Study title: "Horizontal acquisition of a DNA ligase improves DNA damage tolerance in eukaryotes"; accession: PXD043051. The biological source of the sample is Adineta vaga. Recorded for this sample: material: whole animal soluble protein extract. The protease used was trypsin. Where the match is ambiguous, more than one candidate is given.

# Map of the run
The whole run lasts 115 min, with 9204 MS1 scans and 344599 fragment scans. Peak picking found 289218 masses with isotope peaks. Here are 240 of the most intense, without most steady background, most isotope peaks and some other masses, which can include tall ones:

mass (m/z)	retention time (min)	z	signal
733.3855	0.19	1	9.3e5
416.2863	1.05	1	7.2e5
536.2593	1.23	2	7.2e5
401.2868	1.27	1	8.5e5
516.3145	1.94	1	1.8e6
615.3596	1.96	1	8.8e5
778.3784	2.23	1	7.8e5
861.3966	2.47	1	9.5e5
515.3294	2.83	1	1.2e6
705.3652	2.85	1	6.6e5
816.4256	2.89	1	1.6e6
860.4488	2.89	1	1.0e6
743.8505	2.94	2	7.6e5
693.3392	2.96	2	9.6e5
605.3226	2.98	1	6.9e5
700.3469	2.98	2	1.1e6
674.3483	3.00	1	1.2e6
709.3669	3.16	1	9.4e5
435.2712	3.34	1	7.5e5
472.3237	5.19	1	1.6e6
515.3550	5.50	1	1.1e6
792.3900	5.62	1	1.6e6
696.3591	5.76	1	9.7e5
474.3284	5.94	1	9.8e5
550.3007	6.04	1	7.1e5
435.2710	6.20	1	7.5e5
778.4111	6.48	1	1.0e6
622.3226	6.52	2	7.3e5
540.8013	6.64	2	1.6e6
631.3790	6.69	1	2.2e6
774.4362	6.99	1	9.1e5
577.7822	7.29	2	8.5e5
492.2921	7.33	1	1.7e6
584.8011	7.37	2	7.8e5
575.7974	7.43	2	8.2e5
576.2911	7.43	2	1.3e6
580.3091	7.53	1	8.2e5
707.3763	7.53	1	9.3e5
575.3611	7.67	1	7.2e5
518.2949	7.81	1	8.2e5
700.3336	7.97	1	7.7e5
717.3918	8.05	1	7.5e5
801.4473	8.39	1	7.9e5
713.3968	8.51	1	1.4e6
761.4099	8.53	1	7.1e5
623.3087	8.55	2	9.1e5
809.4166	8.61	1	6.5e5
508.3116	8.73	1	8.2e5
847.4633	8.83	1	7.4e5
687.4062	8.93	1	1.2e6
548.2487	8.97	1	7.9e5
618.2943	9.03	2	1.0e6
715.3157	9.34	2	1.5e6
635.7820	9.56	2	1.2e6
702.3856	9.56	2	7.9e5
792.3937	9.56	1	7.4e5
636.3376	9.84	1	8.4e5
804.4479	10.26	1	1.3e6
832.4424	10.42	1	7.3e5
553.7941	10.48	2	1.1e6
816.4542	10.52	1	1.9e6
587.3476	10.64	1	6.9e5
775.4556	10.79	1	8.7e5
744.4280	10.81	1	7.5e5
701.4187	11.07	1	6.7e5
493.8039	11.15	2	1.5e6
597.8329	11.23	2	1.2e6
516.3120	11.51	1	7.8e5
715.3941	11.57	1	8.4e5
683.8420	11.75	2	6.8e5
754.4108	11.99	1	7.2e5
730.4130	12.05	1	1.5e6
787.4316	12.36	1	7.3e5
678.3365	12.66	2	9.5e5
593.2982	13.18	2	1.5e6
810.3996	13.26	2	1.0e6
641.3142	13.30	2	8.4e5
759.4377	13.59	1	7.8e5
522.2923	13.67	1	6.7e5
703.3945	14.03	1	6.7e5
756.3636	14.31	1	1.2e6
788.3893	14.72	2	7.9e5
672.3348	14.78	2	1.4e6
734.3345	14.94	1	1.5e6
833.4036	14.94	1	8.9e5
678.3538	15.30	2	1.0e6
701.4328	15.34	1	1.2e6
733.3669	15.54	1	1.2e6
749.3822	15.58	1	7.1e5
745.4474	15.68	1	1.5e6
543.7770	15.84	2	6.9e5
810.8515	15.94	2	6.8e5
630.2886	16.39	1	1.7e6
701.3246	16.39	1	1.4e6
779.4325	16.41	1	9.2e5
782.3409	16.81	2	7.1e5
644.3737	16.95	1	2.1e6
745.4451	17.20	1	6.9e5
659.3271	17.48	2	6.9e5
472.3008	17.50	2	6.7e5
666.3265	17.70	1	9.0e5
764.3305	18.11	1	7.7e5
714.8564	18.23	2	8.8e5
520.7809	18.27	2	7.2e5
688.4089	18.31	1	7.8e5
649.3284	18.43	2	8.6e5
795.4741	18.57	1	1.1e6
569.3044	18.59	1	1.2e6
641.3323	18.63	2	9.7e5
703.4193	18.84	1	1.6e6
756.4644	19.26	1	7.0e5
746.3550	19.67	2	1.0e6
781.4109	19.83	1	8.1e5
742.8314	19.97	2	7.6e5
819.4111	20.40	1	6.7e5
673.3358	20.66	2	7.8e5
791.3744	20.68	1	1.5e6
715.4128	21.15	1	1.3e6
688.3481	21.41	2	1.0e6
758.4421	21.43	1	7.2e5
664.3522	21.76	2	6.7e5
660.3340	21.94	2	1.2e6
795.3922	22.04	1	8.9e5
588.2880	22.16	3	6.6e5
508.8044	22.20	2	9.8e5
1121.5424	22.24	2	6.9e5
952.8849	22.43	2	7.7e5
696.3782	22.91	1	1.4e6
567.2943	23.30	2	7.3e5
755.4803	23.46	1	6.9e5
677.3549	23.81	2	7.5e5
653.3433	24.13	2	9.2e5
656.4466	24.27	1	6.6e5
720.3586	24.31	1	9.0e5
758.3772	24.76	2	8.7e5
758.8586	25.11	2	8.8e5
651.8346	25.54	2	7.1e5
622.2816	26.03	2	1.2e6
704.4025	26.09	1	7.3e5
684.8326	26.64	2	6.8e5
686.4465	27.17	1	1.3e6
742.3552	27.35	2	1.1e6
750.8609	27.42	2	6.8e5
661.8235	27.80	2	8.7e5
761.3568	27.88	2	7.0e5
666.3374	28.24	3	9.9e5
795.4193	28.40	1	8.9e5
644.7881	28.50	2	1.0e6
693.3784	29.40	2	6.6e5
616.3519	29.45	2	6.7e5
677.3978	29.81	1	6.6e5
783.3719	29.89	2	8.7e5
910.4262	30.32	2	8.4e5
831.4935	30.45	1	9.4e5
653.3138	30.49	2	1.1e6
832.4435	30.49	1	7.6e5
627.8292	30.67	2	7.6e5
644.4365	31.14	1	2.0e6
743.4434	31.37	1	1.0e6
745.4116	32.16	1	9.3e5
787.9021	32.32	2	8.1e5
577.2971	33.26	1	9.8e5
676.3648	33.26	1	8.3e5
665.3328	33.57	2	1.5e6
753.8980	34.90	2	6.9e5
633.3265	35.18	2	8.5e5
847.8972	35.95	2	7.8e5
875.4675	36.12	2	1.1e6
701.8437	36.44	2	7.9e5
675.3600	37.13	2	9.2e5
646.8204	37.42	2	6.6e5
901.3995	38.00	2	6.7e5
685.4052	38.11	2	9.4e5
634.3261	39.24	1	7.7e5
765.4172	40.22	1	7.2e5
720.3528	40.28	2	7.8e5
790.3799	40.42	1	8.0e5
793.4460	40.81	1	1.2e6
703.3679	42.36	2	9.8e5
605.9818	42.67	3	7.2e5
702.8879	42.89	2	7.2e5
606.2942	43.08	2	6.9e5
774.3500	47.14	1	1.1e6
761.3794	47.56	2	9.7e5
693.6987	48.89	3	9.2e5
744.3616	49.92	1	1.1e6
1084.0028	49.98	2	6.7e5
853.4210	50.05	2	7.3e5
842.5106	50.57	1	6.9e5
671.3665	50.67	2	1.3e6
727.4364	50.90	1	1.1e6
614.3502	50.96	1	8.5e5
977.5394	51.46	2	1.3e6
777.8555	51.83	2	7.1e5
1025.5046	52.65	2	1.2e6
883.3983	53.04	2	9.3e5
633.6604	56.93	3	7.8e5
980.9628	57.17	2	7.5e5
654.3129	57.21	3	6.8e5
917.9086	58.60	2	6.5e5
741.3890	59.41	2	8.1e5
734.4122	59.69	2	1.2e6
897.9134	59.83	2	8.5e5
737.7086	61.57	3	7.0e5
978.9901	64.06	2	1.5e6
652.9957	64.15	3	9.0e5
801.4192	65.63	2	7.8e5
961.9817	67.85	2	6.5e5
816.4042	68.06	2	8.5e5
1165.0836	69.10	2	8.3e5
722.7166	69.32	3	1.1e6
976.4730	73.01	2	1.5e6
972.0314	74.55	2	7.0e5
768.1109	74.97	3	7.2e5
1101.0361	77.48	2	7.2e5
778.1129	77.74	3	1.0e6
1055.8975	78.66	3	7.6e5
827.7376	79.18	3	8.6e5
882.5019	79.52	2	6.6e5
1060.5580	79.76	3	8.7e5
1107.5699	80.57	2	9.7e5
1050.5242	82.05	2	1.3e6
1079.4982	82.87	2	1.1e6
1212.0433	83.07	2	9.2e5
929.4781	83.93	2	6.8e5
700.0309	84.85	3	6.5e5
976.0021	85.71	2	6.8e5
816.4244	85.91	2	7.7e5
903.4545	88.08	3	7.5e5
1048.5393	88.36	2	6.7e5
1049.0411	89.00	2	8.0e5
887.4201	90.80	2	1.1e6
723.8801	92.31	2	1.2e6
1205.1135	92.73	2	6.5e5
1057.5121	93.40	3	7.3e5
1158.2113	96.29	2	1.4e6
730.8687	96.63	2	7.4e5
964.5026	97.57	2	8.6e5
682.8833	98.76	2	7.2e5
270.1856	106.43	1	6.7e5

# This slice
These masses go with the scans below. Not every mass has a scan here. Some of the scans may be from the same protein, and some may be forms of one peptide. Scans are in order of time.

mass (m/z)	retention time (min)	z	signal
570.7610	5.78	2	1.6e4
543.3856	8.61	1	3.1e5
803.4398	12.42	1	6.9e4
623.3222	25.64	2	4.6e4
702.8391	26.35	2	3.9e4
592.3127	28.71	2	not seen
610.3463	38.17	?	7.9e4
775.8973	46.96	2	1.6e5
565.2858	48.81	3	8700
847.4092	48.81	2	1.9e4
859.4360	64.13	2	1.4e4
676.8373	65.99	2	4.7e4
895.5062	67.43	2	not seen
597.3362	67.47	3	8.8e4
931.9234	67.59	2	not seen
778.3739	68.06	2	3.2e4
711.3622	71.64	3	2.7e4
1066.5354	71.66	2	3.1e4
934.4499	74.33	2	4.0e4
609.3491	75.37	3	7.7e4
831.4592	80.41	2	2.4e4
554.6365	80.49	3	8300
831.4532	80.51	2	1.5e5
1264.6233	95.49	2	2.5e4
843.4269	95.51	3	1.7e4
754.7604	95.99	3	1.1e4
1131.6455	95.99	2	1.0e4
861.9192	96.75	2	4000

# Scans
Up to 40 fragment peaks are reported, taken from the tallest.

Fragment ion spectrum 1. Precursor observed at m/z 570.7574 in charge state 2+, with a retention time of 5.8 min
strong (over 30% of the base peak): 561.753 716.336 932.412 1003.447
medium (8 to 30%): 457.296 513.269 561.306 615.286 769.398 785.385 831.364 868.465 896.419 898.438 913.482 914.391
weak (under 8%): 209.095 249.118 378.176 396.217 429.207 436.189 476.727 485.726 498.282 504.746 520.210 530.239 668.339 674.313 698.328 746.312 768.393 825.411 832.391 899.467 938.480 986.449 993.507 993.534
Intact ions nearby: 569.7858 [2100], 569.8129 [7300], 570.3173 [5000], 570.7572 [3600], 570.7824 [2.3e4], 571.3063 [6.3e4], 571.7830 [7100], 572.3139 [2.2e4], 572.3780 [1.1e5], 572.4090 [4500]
First choice: HATDTGYYGR, probability 99%
Source protein: Poly [ADP-ribose] polymerase (XAT740_LOCUS41848, A0A815VRK4, Adineta ricciae)
Assignments:
  932.412 y8
  1003.447 y9
  716.336 y6
  561.753 precursor-H2O^2
  615.286 y5
  831.364 y7
  378.176 y3-NH3
  746.312 b7
  698.328 y6-H2O

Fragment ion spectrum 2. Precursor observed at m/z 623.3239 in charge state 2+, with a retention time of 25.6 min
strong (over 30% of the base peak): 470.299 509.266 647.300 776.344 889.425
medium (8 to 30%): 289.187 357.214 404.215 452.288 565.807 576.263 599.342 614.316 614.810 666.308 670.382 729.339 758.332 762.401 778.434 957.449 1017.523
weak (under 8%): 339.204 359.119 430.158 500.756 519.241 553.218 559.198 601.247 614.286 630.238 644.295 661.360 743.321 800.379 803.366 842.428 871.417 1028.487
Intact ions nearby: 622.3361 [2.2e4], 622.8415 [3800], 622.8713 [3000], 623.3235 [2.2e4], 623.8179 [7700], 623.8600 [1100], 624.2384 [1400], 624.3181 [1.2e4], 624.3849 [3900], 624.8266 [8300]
First choice: DLKLEAGDDAAK, probability 99%
Source protein: Nudix hydrolase domain-containing protein (OKA104_LOCUS7780, A0A818PFL8, Adineta steineri)
Assignments:
  889.425 y9
  776.344 y8
  647.300 y7
  509.266 y10^2
  470.299 b4
  614.810 precursor-NH3^2
  576.263 y6
  565.807 y11^2
  1017.523 y10
  452.288 b4-H2O
  599.342 b5
  404.215 y4
  614.316 precursor-H2O^2
  758.332 y8-H2O
  957.449 b9
  289.187 y3
  670.382 b6
  357.214 b3
  339.204 b3-H2O
  871.417 y9-H2O
  842.428 b8
  519.241 y5
  500.756 y10-NH3^2
  359.119 internal AGDD
  1028.487 b10

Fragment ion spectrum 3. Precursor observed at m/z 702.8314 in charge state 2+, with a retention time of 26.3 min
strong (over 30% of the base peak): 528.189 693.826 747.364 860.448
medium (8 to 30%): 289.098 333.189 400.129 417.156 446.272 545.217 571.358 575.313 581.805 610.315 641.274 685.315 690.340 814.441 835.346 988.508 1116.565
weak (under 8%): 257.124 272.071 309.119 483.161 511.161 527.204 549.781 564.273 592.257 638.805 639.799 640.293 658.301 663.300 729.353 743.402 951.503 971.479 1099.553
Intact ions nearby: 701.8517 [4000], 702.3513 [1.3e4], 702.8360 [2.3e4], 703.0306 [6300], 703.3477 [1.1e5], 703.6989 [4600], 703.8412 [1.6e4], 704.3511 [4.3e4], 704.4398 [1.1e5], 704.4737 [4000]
First choice: QC(+57.02)QQLGDQ(+0.98)IASR, probability 99%
Source protein: Nudix hydrolase domain-containing protein (OKA104_LOCUS7780, A0A818PFL8, Adineta steineri)
Assignments:
  747.364 y7
  693.826 precursor-H2O^2
  860.448 y8
  528.189 b4-NH3
  575.313 y5
  988.508 y9
  641.274 b5-NH3
  400.129 b3-NH3
  417.156 b3
  1116.565 y10
  333.189 y3
  446.272 y4
  289.098 b2
  690.340 y6
  545.217 b4
  971.479 y9-NH3
  658.301 b5
  272.071 b2-NH3
  527.204 b4-H2O
  640.293 b5-H2O
  1099.553 y10-NH3
  638.805 y11^2
  729.353 y7-H2O
  549.781 y10-H2O^2
  257.124 internal QQ

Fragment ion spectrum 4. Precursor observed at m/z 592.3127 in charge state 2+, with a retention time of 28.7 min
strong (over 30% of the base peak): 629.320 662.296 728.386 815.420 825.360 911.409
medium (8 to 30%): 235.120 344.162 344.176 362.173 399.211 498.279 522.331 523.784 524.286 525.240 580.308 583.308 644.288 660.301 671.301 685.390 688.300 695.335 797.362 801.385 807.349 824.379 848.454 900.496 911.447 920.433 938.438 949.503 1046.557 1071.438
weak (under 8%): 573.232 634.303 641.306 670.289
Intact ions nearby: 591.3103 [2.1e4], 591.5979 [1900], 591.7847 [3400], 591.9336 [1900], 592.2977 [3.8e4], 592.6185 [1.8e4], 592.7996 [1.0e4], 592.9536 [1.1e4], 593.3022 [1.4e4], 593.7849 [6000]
First choice: HPTYYYIVK, probability 99%
Source protein: Uncharacterized protein (XAT740_LOCUS7425, A0A813YUU4, Adineta ricciae)
Assignments:
  825.360 b6
  662.296 b5
  583.308 precursor-H2O^2
  1046.557 y8
  938.438 b7
  688.300 internal PTYYY
  949.503 y7
  920.433 b7-H2O
  644.288 b5-H2O
  807.349 b6-H2O
  235.120 b2
  522.331 y4
  524.286 y8^2+i
  523.784 y8^2
  848.454 y6
  797.362 a6
  344.162 internal PTY-H2O
  685.390 y5
  801.385 internal PTYYYI
  362.173 internal PTY
  634.303 a5

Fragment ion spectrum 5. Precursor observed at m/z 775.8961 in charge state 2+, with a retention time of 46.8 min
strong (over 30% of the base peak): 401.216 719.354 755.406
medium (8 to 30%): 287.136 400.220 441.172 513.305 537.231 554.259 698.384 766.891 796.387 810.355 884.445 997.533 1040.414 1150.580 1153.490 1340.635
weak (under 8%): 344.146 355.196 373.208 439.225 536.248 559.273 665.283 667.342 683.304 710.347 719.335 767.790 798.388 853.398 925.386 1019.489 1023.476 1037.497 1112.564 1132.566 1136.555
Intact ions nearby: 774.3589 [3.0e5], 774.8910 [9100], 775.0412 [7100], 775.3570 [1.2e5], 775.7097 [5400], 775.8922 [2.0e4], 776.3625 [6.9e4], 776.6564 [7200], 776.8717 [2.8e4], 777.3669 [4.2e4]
First choice: LPGGNDLEGPSIPER, probability 99%
Source protein: non-reducing end alpha-L-arabinofuranosidase (EDS130_LOCUS45269, A0A815WFV5, Adineta ricciae)
Assignments:
  719.354 y14^2
  755.406 y7
  401.216 y3
  884.445 y8
  698.384 y6
  796.387 b8
  997.533 y9
  554.259 b6
  287.136 y2-NH3
  441.172 internal PGGND
  766.891 precursor-H2O^2
  1150.580 b12
  1340.635 y13
  537.231 b6-NH3
  536.248 b6-H2O
  667.342 b7
  439.225 b5
  1037.497 b11
  710.347 y14-H2O^2
  853.398 b9
  1112.564 y10
  1132.566 b12-H2O
  355.196 internal GPSI
  1019.489 b11-H2O

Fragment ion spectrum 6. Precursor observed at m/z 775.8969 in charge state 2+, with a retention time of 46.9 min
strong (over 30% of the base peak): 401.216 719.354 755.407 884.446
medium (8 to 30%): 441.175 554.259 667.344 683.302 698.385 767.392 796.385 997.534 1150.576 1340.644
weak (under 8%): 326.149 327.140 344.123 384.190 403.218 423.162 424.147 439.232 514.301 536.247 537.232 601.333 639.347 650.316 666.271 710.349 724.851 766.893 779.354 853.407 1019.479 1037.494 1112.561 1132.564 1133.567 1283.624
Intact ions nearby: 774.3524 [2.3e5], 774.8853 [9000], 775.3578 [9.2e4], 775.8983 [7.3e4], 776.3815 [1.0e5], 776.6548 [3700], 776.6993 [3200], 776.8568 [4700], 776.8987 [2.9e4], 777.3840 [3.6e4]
The same precursor as scan 5 and at about the same time. Shared peaks include that scan's y3, y6, y7, y8, y9, y10, y13 and y14^2.
First choice: LPGGNDLEGPSIPER, probability 99%
Source protein: non-reducing end alpha-L-arabinofuranosidase (EDS130_LOCUS45269, A0A815WFV5, Adineta ricciae)
Assignments:
  719.354 y14^2
  755.407 y7
  401.216 y3
  884.446 y8
  698.385 y6
  554.259 b6
  796.385 b8
  997.534 y9
  767.392 precursor-H2O^2+i
  667.344 b7
  1340.644 y13
  1150.576 b12
  441.175 internal PGGND
  766.893 precursor-H2O^2
  1037.494 b11
  1112.561 y10
  514.301 y4
  384.190 y3-NH3
  1019.479 b11-H2O
  853.407 b9
  537.232 b6-NH3
  710.349 y14-H2O^2
  639.347 a7
  779.354 b8-NH3
  439.232 b5
  1133.567 b12-H2O+i
  1283.624 y12
  536.247 b6-H2O
  1132.564 b12-H2O
  601.333 y5
  326.149 internal PGGN
  344.123 internal GGND
  650.316 b7-NH3

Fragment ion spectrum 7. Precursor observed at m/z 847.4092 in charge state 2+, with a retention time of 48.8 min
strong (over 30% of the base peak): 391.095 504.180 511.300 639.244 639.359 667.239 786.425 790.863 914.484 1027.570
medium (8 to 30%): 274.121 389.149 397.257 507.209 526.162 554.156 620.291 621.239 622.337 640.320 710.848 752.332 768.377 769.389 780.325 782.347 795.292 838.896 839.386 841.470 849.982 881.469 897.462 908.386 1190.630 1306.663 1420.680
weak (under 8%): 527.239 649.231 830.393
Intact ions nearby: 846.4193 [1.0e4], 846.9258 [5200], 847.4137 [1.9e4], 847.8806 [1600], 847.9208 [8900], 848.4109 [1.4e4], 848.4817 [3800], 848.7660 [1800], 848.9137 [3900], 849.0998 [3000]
First choice: IC(+57.02)DDYLQFQNHLK, probability 99%
Source protein: Nudix hydrolase domain-containing protein (OKA104_LOCUS7780, A0A818PFL8, Adineta steineri)
Assignments:
  786.425 y6
  914.484 y7
  667.239 b5
  1027.570 y8
  639.244 a5
  504.180 b4
  790.863 y12^2
  391.095 internal C(+57.02)DD
  639.359 y5
  511.300 y4
  554.156 internal C(+57.02)DDY
  752.332 a6
  782.347 y12-NH3^2
  897.462 y7-NH3
  780.325 b6
  710.848 y11^2
  1190.630 y9
  838.896 precursor-NH3^2
  389.149 b3
  622.337 y5-NH3
  908.386 b7
  274.121 b2
  1420.680 y11
  507.209 internal DDYL
  397.257 y3
  527.239 internal FQNH
  649.231 b5-H2O

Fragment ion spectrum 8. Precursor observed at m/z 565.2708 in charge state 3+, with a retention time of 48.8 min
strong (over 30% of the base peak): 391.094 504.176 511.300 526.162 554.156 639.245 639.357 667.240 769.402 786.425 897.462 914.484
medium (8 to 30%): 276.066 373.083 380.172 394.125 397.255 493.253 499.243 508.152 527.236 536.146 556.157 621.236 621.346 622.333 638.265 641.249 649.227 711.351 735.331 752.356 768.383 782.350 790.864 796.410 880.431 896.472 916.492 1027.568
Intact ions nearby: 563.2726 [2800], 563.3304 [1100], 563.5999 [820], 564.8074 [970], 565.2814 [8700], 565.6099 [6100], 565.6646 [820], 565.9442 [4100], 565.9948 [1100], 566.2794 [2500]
Same neutral mass as scan 7, in a different charge state and at about the same time. Shared peaks include that scan's b5, y3, y4, y5, y6, y7, y8 and y12^2.
First choice: IC(+57.02)DDYLQFQNHLK, probability 99%
Source protein: Nudix hydrolase domain-containing protein (OKA104_LOCUS7780, A0A818PFL8, Adineta steineri)
Assignments:
  786.425 y6
  391.094 internal C(+57.02)DD
  667.240 b5
  554.156 internal C(+57.02)DDY
  914.484 y7
  897.462 y7-NH3
  639.245 a5
  639.357 y5
  504.176 b4
  511.300 y4
  769.402 y6-NH3
  622.333 y5-NH3
  397.255 y3
  1027.568 y8
  394.125 internal DDY
  790.864 y12^2
  276.066 internal C(+57.02)D
  527.236 internal FQNH
  493.253 internal QNHL
  782.350 y12-NH3^2
  649.227 b5-H2O

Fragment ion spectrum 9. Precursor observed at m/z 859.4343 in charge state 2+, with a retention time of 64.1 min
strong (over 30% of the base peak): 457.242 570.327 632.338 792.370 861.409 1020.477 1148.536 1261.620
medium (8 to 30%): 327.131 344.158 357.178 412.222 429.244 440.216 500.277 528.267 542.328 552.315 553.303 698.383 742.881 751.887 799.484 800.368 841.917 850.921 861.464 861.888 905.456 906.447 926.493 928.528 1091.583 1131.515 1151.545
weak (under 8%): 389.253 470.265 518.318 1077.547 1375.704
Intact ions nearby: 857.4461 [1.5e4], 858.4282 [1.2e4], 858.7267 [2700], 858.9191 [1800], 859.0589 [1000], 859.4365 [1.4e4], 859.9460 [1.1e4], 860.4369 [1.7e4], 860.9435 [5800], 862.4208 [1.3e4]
First choice: QQRNHQIDQLYFK, probability 45%
Source protein: Uncharacterized protein (KXQ929_LOCUS16152, A0A819AHW6, Adineta steineri), if the peptide is right
Assignments:
  1148.536 b9
  457.242 y3
  1020.477 b8
  1261.620 b10
  570.327 y4
  792.370 b6
  850.921 precursor-NH3^2
  905.456 b7
  553.303 y4-NH3
  698.383 y5
  1131.515 b9-NH3
  552.315 y4-H2O
  440.216 y3-NH3
  926.493 y7

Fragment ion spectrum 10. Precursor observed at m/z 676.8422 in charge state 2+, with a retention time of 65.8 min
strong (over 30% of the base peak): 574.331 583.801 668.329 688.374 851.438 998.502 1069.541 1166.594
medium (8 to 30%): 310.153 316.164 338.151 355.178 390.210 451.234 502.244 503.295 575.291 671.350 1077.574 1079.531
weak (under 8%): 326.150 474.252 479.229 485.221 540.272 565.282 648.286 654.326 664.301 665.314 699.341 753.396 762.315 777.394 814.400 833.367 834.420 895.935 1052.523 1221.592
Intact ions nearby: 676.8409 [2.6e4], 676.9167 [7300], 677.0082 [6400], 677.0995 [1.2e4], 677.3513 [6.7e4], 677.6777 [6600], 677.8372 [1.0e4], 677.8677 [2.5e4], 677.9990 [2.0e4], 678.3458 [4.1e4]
First choice: WPAFYNALSQR, probability 99%
Source protein: a variant or close relative of non-reducing end alpha-L-arabinofuranosidase (EDS130_LOCUS45269, A0A815WFV5, Adineta ricciae)
Assignments:
  583.801 y10^2
  851.438 y7
  1069.541 y9
  998.502 y8
  688.374 y6
  1166.594 y10
  668.329 precursor-NH3^2
  574.331 y5
  503.295 y4
  390.210 y3
  355.178 b3
  316.164 internal PAF
  502.244 b4
  575.291 y10-NH3^2
  671.350 y6-NH3
  665.314 b5
  834.420 y7-NH3
  1052.523 y9-NH3
  474.252 a4
  479.229 internal PAFY
  833.367 b7-NH3

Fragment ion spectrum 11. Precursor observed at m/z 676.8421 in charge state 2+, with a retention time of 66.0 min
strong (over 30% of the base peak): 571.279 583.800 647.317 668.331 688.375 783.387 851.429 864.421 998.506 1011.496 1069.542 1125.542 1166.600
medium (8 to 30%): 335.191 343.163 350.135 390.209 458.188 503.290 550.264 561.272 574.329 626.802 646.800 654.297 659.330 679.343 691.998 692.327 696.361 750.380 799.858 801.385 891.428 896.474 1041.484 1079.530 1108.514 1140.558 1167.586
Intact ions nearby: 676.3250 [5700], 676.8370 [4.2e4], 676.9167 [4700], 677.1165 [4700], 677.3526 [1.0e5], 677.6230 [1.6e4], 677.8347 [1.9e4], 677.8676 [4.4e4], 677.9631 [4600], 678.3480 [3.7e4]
Same precursor as scan 10 and at about the same time. Shared peaks include scan 10's y4, y5, y6, y7, y8, y9, y10 and y10^2.
First choice: WPAFYNALSQR, probability 99%
Source protein: a variant or close relative of non-reducing end alpha-L-arabinofuranosidase (EDS130_LOCUS45269, A0A815WFV5, Adineta ricciae)
Assignments:
  1069.542 y9
  998.506 y8
  688.375 y6
  851.429 y7
  583.800 y10^2
  1166.600 y10
  668.331 precursor-NH3^2
  503.290 y4
  390.209 y3
  574.329 y5

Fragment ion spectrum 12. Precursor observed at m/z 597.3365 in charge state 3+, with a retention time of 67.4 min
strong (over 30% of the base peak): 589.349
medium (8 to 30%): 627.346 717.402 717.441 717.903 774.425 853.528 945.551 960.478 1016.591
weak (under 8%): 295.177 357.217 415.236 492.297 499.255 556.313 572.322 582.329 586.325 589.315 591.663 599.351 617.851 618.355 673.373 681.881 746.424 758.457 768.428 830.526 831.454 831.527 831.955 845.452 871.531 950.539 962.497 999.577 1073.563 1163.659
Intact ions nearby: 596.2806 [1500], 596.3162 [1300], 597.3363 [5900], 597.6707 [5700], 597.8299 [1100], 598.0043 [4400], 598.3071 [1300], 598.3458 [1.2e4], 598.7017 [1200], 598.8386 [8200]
First choice: KDIAQAFADLKPGFVR(+14.02), probability 85%
Source protein: non-reducing end alpha-L-arabinofuranosidase (EDS130_LOCUS45269, A0A815WFV5, Adineta ricciae)
Assignments:
  589.349 y5
  960.478 b9
  717.441 y6
  627.346 b6
  774.425 b7
  945.551 y8
  1016.591 y9
  717.903 y13^2+i
  717.402 y13^2
  591.663 precursor-NH3^3
  492.297 y4
  556.313 b5
  572.322 y5-NH3
  831.955 y15^2+i
  673.373 y12-NH3^2
  295.177 y5^2
  845.452 b8
  681.881 y12^2
  1163.659 y10
  1073.563 b10
  599.351 a6
  831.454 y15^2
  617.851 y11^2
  830.526 y7
  746.424 a7
  357.217 b3
  582.329 y10^2

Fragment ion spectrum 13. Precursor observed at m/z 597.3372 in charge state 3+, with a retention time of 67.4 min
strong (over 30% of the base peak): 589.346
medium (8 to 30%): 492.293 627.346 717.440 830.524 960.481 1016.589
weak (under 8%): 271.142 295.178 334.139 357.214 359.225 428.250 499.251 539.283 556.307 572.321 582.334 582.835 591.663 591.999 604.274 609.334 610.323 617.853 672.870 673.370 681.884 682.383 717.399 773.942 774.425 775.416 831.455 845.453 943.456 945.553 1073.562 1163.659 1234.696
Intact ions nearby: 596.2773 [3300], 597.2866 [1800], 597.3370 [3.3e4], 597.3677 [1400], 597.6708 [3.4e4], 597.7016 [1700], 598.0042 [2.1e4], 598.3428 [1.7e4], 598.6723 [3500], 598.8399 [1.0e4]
Same precursor as scan 12 and at about the same time. Shared peaks include that scan's y8, y9, y10, y10^2, y11^2, y12^2, y13^2 and y15^2.
First choice: KDIAQAFADLKPGFVR(+14.02), probability 85%
Source protein: non-reducing end alpha-L-arabinofuranosidase (EDS130_LOCUS45269, A0A815WFV5, Adineta ricciae)
Assignments:
  589.346 y5
  960.481 b9
  717.440 y6
  627.346 b6
  492.293 y4
  830.524 y7
  1016.589 y9
  945.553 y8
  717.399 y13^2
  572.321 y5-NH3
  556.307 b5
  831.455 y15^2
  610.323 b6-NH3
  591.999 precursor-NH3^3+i
  617.853 y11^2
  1073.562 b10
  682.383 y12^2+i
  1163.659 y10
  673.370 y12-NH3^2
  845.453 b8
  357.214 b3
  773.942 y14^2
  681.884 y12^2
  428.250 b4
  359.225 y6^2
  943.456 b9-NH3
  582.334 y10^2
  539.283 b5-NH3
  295.178 y5^2
  334.139 internal FAD
  591.663 precursor-NH3^3
  1234.696 y11
  672.870 y12-H2O^2
  609.334 b6-H2O
  271.142 internal AQA

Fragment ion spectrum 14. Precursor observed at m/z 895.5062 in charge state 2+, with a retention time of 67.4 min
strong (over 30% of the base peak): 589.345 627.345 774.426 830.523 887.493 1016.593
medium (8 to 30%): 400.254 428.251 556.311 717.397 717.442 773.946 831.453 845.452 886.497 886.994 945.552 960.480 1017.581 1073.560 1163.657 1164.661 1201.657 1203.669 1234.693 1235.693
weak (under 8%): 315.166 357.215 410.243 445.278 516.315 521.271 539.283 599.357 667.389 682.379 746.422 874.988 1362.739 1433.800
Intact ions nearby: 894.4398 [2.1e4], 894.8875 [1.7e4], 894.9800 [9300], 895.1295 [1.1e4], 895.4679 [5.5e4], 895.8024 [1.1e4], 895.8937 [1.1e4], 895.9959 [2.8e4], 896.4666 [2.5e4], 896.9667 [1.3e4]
The same neutral mass as scan 13, in a different charge state and at about the same time. Recurring here: scan 13's y7, y8, y9, y10, y11, y13^2, y14^2 and y15^2.
First choice: KDIAQAFADLKPGFVR(+14.02), probability 85%
Source protein: non-reducing end alpha-L-arabinofuranosidase (EDS130_LOCUS45269, A0A815WFV5, Adineta ricciae)
Assignments:
  589.345 y5
  774.426 b7
  830.523 y7
  1016.593 y9
  887.493 precursor-NH3^2+i
  627.345 b6
  960.480 b9
  717.442 y6
  945.552 y8
  556.311 b5
  1235.693 y11+i
  886.994 precursor-NH3^2
  773.946 y14^2
  1073.560 b10
  1164.661 y10+i
  1163.657 y10
  1201.657 b11
  1234.693 y11
  428.251 b4
  717.397 y13^2
  886.497 precursor-H2O^2
  400.254 a4
  845.452 b8
  831.453 y15^2
  357.215 b3
  1433.800 y13
  539.283 b5-NH3
  1362.739 y12
  746.422 a7
  410.243 b4-H2O

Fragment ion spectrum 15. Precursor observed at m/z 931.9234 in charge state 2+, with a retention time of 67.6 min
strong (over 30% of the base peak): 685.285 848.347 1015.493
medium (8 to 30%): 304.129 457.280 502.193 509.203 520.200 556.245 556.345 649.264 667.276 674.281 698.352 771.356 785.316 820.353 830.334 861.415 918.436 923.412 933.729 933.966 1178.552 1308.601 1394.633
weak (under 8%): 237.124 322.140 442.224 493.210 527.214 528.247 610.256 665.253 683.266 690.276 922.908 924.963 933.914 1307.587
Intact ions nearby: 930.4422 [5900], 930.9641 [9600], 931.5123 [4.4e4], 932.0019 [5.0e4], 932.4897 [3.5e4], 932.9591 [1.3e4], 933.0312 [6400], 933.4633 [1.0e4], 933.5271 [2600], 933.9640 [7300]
First choice: GTYFSEYPGYSMGYIK, probability 99%
Source protein: Poly [ADP-ribose] polymerase (XAT740_LOCUS41848, A0A815VRK4, Adineta ricciae)
Assignments:
  1015.493 y9
  848.347 b7
  685.285 b6
  667.276 b6-H2O
  698.352 y6
  1178.552 y10
  830.334 b7-H2O
  304.129 b3-H2O
  771.356 y13^2
  1394.633 y12
  918.436 y8
  820.353 a7
  923.412 precursor-NH3^2
  556.245 b5
  861.415 y7
  527.214 internal YFSE
  322.140 b3
  528.247 a5
  1307.587 y11
  922.908 precursor-H2O^2

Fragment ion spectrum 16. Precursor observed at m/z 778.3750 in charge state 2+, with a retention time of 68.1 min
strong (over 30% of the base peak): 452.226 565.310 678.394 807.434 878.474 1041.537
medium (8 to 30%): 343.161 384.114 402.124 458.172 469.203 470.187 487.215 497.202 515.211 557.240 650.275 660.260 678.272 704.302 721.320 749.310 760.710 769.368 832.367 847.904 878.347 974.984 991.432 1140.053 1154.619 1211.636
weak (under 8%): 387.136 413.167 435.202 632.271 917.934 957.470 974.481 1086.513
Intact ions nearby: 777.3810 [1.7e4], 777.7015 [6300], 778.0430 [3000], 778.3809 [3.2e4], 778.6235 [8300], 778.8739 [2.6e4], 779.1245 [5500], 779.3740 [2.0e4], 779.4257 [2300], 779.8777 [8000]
First choice: GDDGGLYAELIYNR, probability 99%
Source protein: non-reducing end alpha-L-arabinofuranosidase (EDS130_LOCUS45269, A0A815WFV5, Adineta ricciae)
Assignments:
  878.474 y7
  1041.537 y8
  807.434 y6
  452.226 y3
  678.394 y5
  565.310 y4
  487.215 a6
  678.272 b7
  515.211 b6
  497.202 b6-H2O
  1154.619 y9
  650.275 a7
  384.114 b5-H2O
  402.124 b5
  991.432 b10
  749.310 b8
  1211.636 y10
  660.260 b7-H2O
  769.368 precursor-H2O^2
  878.347 b9
  343.161 internal DGGL
  435.202 y3-NH3
  1086.513 b11-H2O

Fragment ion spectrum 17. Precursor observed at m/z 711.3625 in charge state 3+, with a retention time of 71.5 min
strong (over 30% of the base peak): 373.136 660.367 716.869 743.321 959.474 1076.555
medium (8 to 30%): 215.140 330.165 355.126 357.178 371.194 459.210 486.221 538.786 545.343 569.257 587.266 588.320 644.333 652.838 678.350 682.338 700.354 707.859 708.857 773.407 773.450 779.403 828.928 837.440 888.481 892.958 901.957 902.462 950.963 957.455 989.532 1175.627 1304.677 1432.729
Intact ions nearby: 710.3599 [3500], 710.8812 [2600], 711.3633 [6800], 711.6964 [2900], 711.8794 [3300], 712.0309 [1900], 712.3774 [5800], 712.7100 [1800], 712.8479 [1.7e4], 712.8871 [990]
First choice: TLDEQIQEVTTDIDEVKR, probability 90%
Source protein: Calcyclin-binding protein (BJG266_LOCUS36999, A0A815K5R4, Adineta steineri)
Assignments:
  959.474 y16^2
  1076.555 y9
  716.869 y12^2
  373.136 internal DEQ
  587.266 b5
  773.407 y13^2
  700.354 b6
  1175.627 y10
  569.257 b5-H2O
  652.838 y11^2
  682.338 b6-H2O
  837.440 y14^2
  486.221 internal LDEQ
  330.165 b3
  902.462 y15^2+i
  707.859 y12-H2O^2
  459.210 b4
  538.786 y9^2
  957.455 b8
  828.928 y14-NH3^2
  901.957 y15^2
  588.320 y10^2
  1304.677 y11
  215.140 b2
  950.963 y16-NH3^2
  644.333 y11-NH3^2
  355.126 internal DEQ-H2O
  1432.729 y12
  357.178 internal QEV
  892.958 y15-H2O^2
  371.194 internal EQI

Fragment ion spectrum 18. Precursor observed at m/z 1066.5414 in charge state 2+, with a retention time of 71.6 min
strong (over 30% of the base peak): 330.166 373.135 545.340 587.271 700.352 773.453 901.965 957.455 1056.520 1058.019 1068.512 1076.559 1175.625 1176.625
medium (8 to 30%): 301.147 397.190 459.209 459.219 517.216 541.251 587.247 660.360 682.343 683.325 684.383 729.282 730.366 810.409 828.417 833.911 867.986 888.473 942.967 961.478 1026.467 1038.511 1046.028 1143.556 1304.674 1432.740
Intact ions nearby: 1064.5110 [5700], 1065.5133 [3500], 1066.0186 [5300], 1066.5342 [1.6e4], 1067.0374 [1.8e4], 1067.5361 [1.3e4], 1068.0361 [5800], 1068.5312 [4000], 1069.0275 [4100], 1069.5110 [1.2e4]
The same neutral mass as scan 17, at another charge and at about the same time. Recurring here: that scan's b5, b6, b8, y9, y10, y11, y12 and y15^2.
First choice: TLDEQIQEVTTDIDEVKR, probability 90%
Source protein: Calcyclin-binding protein (BJG266_LOCUS36999, A0A815K5R4, Adineta steineri)
Assignments:
  1076.559 y9
  957.455 b8
  587.271 b5
  1058.019 precursor-NH3^2
  330.166 b3
  901.965 y15^2
  700.352 b6
  1056.520 b9
  1176.625 y10+i
  1175.625 y10
  373.135 internal DEQ
  810.409 b7-H2O
  682.343 b6-H2O
  1432.740 y12
  459.209 b4
  683.325 b6-NH3
  828.417 b7
  1038.511 b9-H2O
  1304.674 y11

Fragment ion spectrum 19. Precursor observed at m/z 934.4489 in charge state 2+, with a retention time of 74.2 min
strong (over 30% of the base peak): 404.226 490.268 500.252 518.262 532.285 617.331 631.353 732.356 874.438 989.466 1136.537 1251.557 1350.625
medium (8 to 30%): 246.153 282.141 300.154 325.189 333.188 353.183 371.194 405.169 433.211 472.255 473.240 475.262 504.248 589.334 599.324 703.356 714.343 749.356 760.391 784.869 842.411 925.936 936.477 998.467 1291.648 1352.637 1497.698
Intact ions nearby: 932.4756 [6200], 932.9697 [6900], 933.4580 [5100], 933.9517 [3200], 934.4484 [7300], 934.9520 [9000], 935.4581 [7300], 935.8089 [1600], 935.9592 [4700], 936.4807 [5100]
First choice: EGIAFIDFDNDVGAASAR, probability 99%
Source protein: Uncharacterized protein (EDS130_LOCUS11079, A0A813WFX6, Adineta ricciae)
Assignments:
  532.285 y6
  518.262 b5
  1350.625 y13
  404.226 y4
  631.353 b6
  500.252 b5-H2O
  490.268 a5
  353.183 b4-H2O
  371.194 b4
  475.262 y5
  784.869 y15^2
  300.154 b3
  749.356 y14^2
  925.936 precursor-NH3^2
  1497.698 y14
  282.141 b3-H2O
  333.188 y3
  246.153 y2
  842.411 y9-H2O

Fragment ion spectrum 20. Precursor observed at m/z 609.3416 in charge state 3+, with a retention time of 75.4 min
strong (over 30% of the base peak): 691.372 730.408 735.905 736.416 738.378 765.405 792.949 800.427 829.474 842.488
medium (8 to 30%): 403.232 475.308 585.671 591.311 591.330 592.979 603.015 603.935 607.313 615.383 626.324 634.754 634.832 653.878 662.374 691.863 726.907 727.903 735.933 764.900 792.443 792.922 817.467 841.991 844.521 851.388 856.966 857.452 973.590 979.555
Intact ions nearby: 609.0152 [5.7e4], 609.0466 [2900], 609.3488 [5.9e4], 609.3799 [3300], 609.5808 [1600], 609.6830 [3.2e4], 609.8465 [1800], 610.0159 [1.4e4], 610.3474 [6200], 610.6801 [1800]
First choice: LLAFLSSDKLDATLYR, probability 99%
Source protein: CCAAT-binding factor domain-containing protein (EDS130_LOCUS22686, A0A814SVH7, Adineta ricciae)
Assignments:
  800.427 y14^2
  691.372 y12^2
  735.905 b14-H2O^2
  736.416 b14-NH3^2
  738.378 y6
  765.405 y13^2+i
  634.832 y11^2
  764.900 y13^2
  626.324 y11-NH3^2
  856.966 y15^2
  591.311 y10^2
  979.555 y8
Probably mixed in: GHYTIGKEIVDLVLDR (3+), giving y3 403.232, y5 615.383, y6 730.408, y7 829.474

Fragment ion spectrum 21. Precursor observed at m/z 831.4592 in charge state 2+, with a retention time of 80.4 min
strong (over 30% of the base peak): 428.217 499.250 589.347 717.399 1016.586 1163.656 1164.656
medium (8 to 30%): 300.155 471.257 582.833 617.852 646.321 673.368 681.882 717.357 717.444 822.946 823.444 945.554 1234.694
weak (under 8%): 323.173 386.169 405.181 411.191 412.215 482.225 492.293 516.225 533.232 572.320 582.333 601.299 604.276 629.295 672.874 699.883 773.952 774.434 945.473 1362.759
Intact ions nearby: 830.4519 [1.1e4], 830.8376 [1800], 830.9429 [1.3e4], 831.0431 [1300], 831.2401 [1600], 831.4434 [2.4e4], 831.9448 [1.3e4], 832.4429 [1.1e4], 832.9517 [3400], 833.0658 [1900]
Compared with scan 12, the neutral mass is about 128.08 Da lighter. Recurring here: scan 12's y6, y8, y9, y10, y10^2, y11^2, y12^2 and y13^2. Moved by the same mass: that scan's b6 to 499.250 (b5 here), b8 to 717.357 (b7 here), b10 to 945.473 (b9 here).
First choice: DIAQAFADLKPGFVR(+14.02), probability 85%
Source protein: non-reducing end alpha-L-arabinofuranosidase (EDS130_LOCUS45269, A0A815WFV5, Adineta ricciae)
Assignments:
  589.347 y5
  717.399 y13^2
  499.250 b5
  1016.586 y9
  428.217 b4
  1164.656 y10+i
  1163.656 y10
  945.554 y8
  1234.694 y11
  717.444 y6
  681.882 y12^2
  673.368 y12-NH3^2
  646.321 b6
  823.444 precursor-NH3^2+i
  717.357 b7
  617.852 y11^2
  300.155 b3
  822.946 precursor-NH3^2
  471.257 a5
  672.874 y12-H2O^2
  1362.759 y12
  572.320 y5-NH3
  582.333 y10^2
  773.952 y14^2
  945.473 b9
  411.191 b4-NH3
  405.181 internal AFAD
  482.225 b5-NH3
  492.293 y4
  629.295 b6-NH3

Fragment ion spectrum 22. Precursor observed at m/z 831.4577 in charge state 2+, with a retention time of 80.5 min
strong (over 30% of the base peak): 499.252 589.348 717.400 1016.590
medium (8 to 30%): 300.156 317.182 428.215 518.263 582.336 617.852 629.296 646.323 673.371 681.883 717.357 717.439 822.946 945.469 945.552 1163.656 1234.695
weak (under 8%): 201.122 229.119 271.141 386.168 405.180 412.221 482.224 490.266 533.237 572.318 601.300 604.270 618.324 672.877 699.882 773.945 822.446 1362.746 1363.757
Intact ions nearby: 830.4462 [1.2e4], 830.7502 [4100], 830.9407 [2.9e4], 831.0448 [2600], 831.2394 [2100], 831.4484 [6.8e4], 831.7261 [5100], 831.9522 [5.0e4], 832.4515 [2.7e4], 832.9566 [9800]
Same precursor as scan 21 and at about the same time. Recurring here: that scan's y10, y10^2, y11, y11^2, y12, y12^2, y13^2 and y14^2.
First choice: DIAQAFADLKPGFVR(+14.02), probability 85%
Source protein: non-reducing end alpha-L-arabinofuranosidase (EDS130_LOCUS45269, A0A815WFV5, Adineta ricciae)
Assignments:
  589.348 y5
  1016.590 y9
  717.400 y13^2
  499.252 b5
  945.552 y8
  717.439 y6
  1163.656 y10
  1234.695 y11
  681.883 y12^2
  428.215 b4
  646.323 b6
  617.852 y11^2
  717.357 b7
  822.946 precursor-NH3^2
  673.371 y12-NH3^2
  582.336 y10^2
  300.156 b3
  945.469 b9
  629.296 b6-NH3
  482.224 b5-NH3
  618.324 a6
  773.945 y14^2
  672.877 y12-H2O^2
  201.122 a2
  822.446 precursor-H2O^2
  271.141 internal AQA
  1363.757 y12+i
  229.119 b2
  572.318 y5-NH3
  1362.746 y12
  405.180 internal AFAD

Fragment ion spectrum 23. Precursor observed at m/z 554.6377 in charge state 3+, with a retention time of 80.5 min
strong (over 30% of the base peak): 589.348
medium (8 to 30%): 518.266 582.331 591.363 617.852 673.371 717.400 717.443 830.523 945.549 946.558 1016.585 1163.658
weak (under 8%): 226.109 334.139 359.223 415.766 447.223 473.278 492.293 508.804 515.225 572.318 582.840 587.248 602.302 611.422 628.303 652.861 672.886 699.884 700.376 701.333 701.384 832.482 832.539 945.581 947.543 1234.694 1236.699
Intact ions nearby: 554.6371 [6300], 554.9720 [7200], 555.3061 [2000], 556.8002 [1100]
Same neutral mass as scan 22, at another charge and at about the same time. Shared peaks include that scan's y6, y8, y9, y10, y10^2, y11, y11^2 and y13^2.
First choice: DIAQAFADLKPGFVR(+14.02), probability 85%
Source protein: non-reducing end alpha-L-arabinofuranosidase (EDS130_LOCUS45269, A0A815WFV5, Adineta ricciae)
Assignments:
  589.348 y5
  717.400 y13^2
  1016.585 y9
  717.443 y6
  582.331 y10^2
  673.371 y12-NH3^2
  830.523 y7
  617.852 y11^2
  1163.658 y10
  945.549 y8
  508.804 y9^2
  359.223 y6^2
  334.139 internal FAD
  492.293 y4
  447.223 internal FADL
  572.318 y5-NH3
  415.766 y7^2
  473.278 y8^2
  1234.694 y11
  628.303 b6-H2O

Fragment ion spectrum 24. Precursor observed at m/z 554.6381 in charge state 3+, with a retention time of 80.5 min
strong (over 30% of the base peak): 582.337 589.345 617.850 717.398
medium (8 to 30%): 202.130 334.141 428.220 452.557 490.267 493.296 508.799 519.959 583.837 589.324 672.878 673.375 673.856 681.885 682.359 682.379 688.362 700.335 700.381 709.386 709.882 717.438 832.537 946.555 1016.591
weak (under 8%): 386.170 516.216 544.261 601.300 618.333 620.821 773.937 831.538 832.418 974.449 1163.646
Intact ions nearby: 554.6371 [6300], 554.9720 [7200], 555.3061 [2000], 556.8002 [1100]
The same precursor as scan 23 and at about the same time. The peaks in common include that scan's y5, y6, y9, y9^2, y10, y10^2, y11^2 and y13^2.
First choice: DIAQAFADLKPGFVR(+14.02), probability 80%
Source protein: non-reducing end alpha-L-arabinofuranosidase (EDS130_LOCUS45269, A0A815WFV5, Adineta ricciae), if the peptide is right
Assignments:
  589.345 y5
  717.398 y13^2
  617.850 y11^2
  582.337 y10^2
  717.438 y6
  508.799 y9^2
  681.885 y12^2
  1016.591 y9
  700.335 b7-NH3
  673.375 y12-NH3^2
  672.878 y12-H2O^2
  334.141 internal FAD
  428.220 b4
  1163.646 y10
  773.937 y14^2

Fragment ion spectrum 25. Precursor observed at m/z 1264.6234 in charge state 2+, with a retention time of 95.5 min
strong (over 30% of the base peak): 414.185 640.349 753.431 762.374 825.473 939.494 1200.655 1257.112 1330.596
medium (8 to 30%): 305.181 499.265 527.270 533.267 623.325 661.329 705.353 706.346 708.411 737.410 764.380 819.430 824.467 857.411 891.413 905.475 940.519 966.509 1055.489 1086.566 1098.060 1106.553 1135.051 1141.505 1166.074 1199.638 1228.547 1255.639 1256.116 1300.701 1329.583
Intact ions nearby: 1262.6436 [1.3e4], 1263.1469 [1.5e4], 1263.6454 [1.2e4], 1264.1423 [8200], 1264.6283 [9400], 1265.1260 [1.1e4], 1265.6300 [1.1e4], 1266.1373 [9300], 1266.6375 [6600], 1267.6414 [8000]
First choice: MANPLLLADFLTSSYETQNNASK, probability 99%
Source protein: CCAAT-binding factor domain-containing protein (EDS130_LOCUS22686, A0A814SVH7, Adineta ricciae)
Assignments:
  640.349 b6
  753.431 b7
  762.374 y7
  1330.596 y12+i
  939.494 b9
  414.185 b4
  824.467 b8
  661.329 y6
  1141.505 y10
  1106.553 y20^2
  1329.583 y12
  1086.566 b10
  1199.638 b11
  1098.060 y20-NH3^2
  1256.116 precursor-NH3^2
  527.270 b5
  1228.547 y11
  891.413 y8
  305.181 y3
  533.267 y5
  623.325 b6-NH3
  1300.701 b12
  1255.639 precursor-H2O^2
  499.265 a5

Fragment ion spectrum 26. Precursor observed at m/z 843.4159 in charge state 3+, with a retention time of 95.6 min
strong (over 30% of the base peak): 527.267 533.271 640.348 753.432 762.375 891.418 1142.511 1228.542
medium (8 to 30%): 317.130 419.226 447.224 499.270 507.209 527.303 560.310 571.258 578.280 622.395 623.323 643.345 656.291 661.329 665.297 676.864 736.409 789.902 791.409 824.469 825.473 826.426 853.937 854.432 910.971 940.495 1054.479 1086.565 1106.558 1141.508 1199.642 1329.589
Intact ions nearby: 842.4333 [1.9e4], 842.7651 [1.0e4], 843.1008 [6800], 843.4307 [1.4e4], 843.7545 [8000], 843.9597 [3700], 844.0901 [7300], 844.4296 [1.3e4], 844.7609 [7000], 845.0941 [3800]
The same neutral mass as scan 25, at another charge and at about the same time. Shared peaks include scan 25's y5, y6, y7, y8, y10, y11, y12 and y20^2.
First choice: MANPLLLADFLTSSYETQNNASK, probability 99%
Source protein: CCAAT-binding factor domain-containing protein (EDS130_LOCUS22686, A0A814SVH7, Adineta ricciae)
Assignments:
  891.418 y8
  762.375 y7
  640.348 b6
  1228.542 y11
  753.432 b7
  533.271 y5
  1142.511 y10+i
  527.267 b5
  1054.479 y9
  1086.565 b10
  1141.508 y10
  623.323 b6-NH3
  661.329 y6
  1329.589 y12
  317.130 b3
  824.469 b8
  419.226 y4
  1106.558 y20^2
  447.224 internal LADF
  736.409 b7-NH3
  656.291 y12-H2O^2
  571.258 y10^2
  665.297 y12^2
  1199.642 b11
  499.270 a5

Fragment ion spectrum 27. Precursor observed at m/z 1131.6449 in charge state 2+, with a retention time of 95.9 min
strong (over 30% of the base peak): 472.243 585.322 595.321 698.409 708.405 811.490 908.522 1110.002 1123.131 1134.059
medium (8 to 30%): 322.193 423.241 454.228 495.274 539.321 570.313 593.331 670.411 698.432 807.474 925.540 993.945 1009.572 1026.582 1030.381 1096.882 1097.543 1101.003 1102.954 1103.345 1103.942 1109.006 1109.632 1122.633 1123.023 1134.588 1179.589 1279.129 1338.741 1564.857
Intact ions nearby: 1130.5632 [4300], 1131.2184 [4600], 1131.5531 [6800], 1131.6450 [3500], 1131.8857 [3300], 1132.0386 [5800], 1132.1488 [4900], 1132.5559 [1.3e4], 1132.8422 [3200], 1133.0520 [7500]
First choice: KLDDLIINTLNTTVLTATFR, probability 99%
Source protein: Nudix hydrolase domain-containing protein (OKA104_LOCUS7780, A0A818PFL8, Adineta steineri)
Assignments:
  1123.131 precursor-NH3^2
  698.409 b6
  811.490 b7
  708.405 y6
  908.522 y8
  472.243 b4
  595.321 y5
  585.322 b5
  1009.572 y9
  1122.633 precursor-H2O^2
  1026.582 b9
  807.474 y7
  423.241 y3
  925.540 b8
  670.411 a6
  1564.857 y14
  454.228 b4-H2O
  322.193 y2

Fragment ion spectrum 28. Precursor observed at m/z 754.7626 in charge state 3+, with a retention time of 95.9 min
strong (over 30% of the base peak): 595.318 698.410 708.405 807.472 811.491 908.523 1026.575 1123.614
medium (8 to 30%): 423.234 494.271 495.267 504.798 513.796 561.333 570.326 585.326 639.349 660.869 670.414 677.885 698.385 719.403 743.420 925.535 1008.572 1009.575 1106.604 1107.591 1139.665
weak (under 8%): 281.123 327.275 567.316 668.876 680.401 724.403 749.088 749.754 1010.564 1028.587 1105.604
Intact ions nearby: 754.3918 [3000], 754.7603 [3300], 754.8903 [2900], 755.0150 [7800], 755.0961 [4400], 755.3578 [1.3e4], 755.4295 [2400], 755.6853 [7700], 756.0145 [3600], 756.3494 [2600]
The same neutral mass as scan 27, in a different charge state and at about the same time. Shared peaks include scan 27's b8, b9, y3, y5, y6, y7, y8 and y9.
First choice: KLDDLIINTLNTTVLTATFR, probability 99%
Source protein: Nudix hydrolase domain-containing protein (OKA104_LOCUS7780, A0A818PFL8, Adineta steineri)
Assignments:
  708.405 y6
  595.318 y5
  807.472 y7
  698.410 b6
  1026.575 b9
  1123.614 y10
  811.491 b7
  908.523 y8
  925.535 b8
  513.796 b9^2
  585.326 b5
  1009.575 y9
  494.271 y4
  719.403 b13-H2O^2
  561.333 b10-H2O^2
  1139.665 b10
  677.885 b12^2
  670.414 a6
  1008.572 b9-H2O
  660.869 y12-NH3^2
  423.234 y3
  504.798 b9-H2O^2
  749.088 precursor-NH3^3
  680.401 b6-H2O
  668.876 b12-H2O^2
  567.316 b5-H2O
  1105.604 y10-H2O

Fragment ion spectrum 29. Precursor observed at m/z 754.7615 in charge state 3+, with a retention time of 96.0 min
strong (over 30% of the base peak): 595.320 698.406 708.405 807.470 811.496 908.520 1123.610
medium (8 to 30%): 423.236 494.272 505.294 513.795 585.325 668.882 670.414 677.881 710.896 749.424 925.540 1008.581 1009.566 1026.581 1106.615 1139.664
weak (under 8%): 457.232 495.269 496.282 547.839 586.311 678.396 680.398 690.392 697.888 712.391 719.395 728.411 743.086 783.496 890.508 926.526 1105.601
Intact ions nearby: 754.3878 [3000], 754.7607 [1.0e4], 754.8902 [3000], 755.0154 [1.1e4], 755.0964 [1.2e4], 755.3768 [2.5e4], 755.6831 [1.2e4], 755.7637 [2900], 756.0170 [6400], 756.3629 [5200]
The same precursor as scan 28 and at about the same time. Recurring here: scan 28's y3, y4, y5, y6, y7, y8, y9 and y10.
First choice: KLDDLIINTLNTTVLTATFR, probability 99%
Source protein: Nudix hydrolase domain-containing protein (OKA104_LOCUS7780, A0A818PFL8, Adineta steineri)
Assignments:
  708.405 y6
  595.320 y5
  807.470 y7
  1123.610 y10
  908.520 y8
  698.406 b6
  811.496 b7
  1009.566 y9
  513.795 b9^2
  1026.581 b9
  1139.664 b10
  585.325 b5
  925.540 b8
  494.272 y4
  668.882 b12-H2O^2
  670.414 a6
  505.294 y9^2
  677.881 b12^2
  1008.581 b9-H2O
  423.236 y3
  1105.601 y10-H2O
  719.395 b13-H2O^2
  690.392 y6-H2O
  496.282 y9-H2O^2
  783.496 a7
  890.508 y8-H2O
  728.411 b13^2
  680.398 b6-H2O
  457.232 internal LDDL

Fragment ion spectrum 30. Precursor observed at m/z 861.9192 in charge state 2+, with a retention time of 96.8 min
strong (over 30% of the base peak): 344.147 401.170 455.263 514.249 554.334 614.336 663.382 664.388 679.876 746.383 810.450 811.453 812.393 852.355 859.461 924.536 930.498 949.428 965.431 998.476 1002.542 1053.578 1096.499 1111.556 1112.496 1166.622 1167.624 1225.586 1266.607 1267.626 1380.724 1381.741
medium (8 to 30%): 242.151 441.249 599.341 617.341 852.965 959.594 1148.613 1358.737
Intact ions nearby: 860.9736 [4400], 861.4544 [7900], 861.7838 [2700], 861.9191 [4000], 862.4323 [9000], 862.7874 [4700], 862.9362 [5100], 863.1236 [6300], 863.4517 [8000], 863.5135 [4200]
First choice: IDDLGLFSYEEFFK, probability 90%
Source protein: EF-hand domain-containing protein (EDS130_LOCUS3446, A0A813QVG9, Adineta ricciae)
Assignments:
  344.147 b3
  1266.607 y10
  1096.499 y8
  949.428 y7
  514.249 b5
  441.249 y3
Probably mixed in: LQVNVNEIFFDLIR (2+), giving b2 242.151, b4 455.263, y5 663.382, y6 810.450, y9 1166.622

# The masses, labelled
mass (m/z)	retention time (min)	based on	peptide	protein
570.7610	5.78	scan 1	HATDTGYYGR	Poly [ADP-ribose] polymerase (A0A815VRK4)
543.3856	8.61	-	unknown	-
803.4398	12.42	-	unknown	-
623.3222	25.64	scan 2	DLKLEAGDDAAK	Nudix hydrolase domain-containing protein (A0A818PFL8)
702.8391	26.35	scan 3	QC(+57.02)QQLGDQ(+0.98)IASR	Nudix hydrolase domain-containing protein (A0A818PFL8)
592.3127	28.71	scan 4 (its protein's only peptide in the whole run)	HPTYYYIVK	Uncharacterized protein (A0A813YUU4) (rests on one peptide)
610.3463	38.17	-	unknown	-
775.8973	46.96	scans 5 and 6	LPGGNDLEGPSIPER	non-reducing end alpha-L-arabinofuranosidase (A0A815WFV5)
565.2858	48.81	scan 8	IC(+57.02)DDYLQFQNHLK	Nudix hydrolase domain-containing protein (A0A818PFL8)
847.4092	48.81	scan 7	IC(+57.02)DDYLQFQNHLK	Nudix hydrolase domain-containing protein (A0A818PFL8)
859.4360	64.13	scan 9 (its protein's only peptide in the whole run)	QQRNHQIDQLYFK (only a guess)	Uncharacterized protein (A0A819AHW6), if the peptide is right (rests on one peptide)
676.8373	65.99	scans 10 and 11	WPAFYNALSQR	a variant or close relative of non-reducing end alpha-L-arabinofuranosidase (A0A815WFV5)
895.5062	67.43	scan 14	KDIAQAFADLKPGFVR(+14.02)	non-reducing end alpha-L-arabinofuranosidase (A0A815WFV5)
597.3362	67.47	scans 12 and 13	KDIAQAFADLKPGFVR(+14.02)	non-reducing end alpha-L-arabinofuranosidase (A0A815WFV5)
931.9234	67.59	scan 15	GTYFSEYPGYSMGYIK	Poly [ADP-ribose] polymerase (A0A815VRK4)
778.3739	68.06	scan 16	GDDGGLYAELIYNR	non-reducing end alpha-L-arabinofuranosidase (A0A815WFV5)
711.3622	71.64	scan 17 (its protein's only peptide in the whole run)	TLDEQIQEVTTDIDEVKR	Calcyclin-binding protein (A0A815K5R4) (rests on one peptide)
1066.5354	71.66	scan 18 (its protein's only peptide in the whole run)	TLDEQIQEVTTDIDEVKR	Calcyclin-binding protein (A0A815K5R4) (rests on one peptide)
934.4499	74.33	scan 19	EGIAFIDFDNDVGAASAR	Uncharacterized protein (A0A813WFX6)
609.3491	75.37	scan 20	LLAFLSSDKLDATLYR	CCAAT-binding factor domain-containing protein (A0A814SVH7)
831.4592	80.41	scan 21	DIAQAFADLKPGFVR(+14.02)	non-reducing end alpha-L-arabinofuranosidase (A0A815WFV5)
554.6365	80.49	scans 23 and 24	DIAQAFADLKPGFVR(+14.02)	non-reducing end alpha-L-arabinofuranosidase (A0A815WFV5)
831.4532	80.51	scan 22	DIAQAFADLKPGFVR(+14.02)	non-reducing end alpha-L-arabinofuranosidase (A0A815WFV5)
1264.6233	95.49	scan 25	MANPLLLADFLTSSYETQNNASK	CCAAT-binding factor domain-containing protein (A0A814SVH7)
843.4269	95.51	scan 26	MANPLLLADFLTSSYETQNNASK	CCAAT-binding factor domain-containing protein (A0A814SVH7)
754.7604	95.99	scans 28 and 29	KLDDLIINTLNTTVLTATFR	Nudix hydrolase domain-containing protein (A0A818PFL8)
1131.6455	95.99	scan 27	KLDDLIINTLNTTVLTATFR	Nudix hydrolase domain-containing protein (A0A818PFL8)
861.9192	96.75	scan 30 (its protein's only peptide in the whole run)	IDDLGLFSYEEFFK	EF-hand domain-containing protein (A0A813QVG9) (rests on one peptide)

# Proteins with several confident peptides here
- Scans 1 and 15: 2 peptides of Poly [ADP-ribose] polymerase (XAT740_LOCUS41848, A0A815VRK4, Adineta ricciae). These scans cover residues 341-366 of its 579 residues.
- Scans 2, 3, 7, 8, 27, 28 and 29: 4 peptides of Nudix hydrolase domain-containing protein (OKA104_LOCUS7780, A0A818PFL8, Adineta steineri). These scans cover residues 12-24, 28-47, 56-67 and 355-366 of its 415 residues.
- Scans 5, 6, 10, 11, 12, 13, 14, 16, 21, 22 and 23: 5 peptides of non-reducing end alpha-L-arabinofuranosidase (EDS130_LOCUS45269, A0A815WFV5, Adineta ricciae) or of its close relatives. Scan 24 may belong here too.
- Scans 20, 25 and 26: 2 peptides of CCAAT-binding factor domain-containing protein (EDS130_LOCUS22686, A0A814SVH7, Adineta ricciae). These scans cover residues 34-49 and 63-85 of its 297 residues.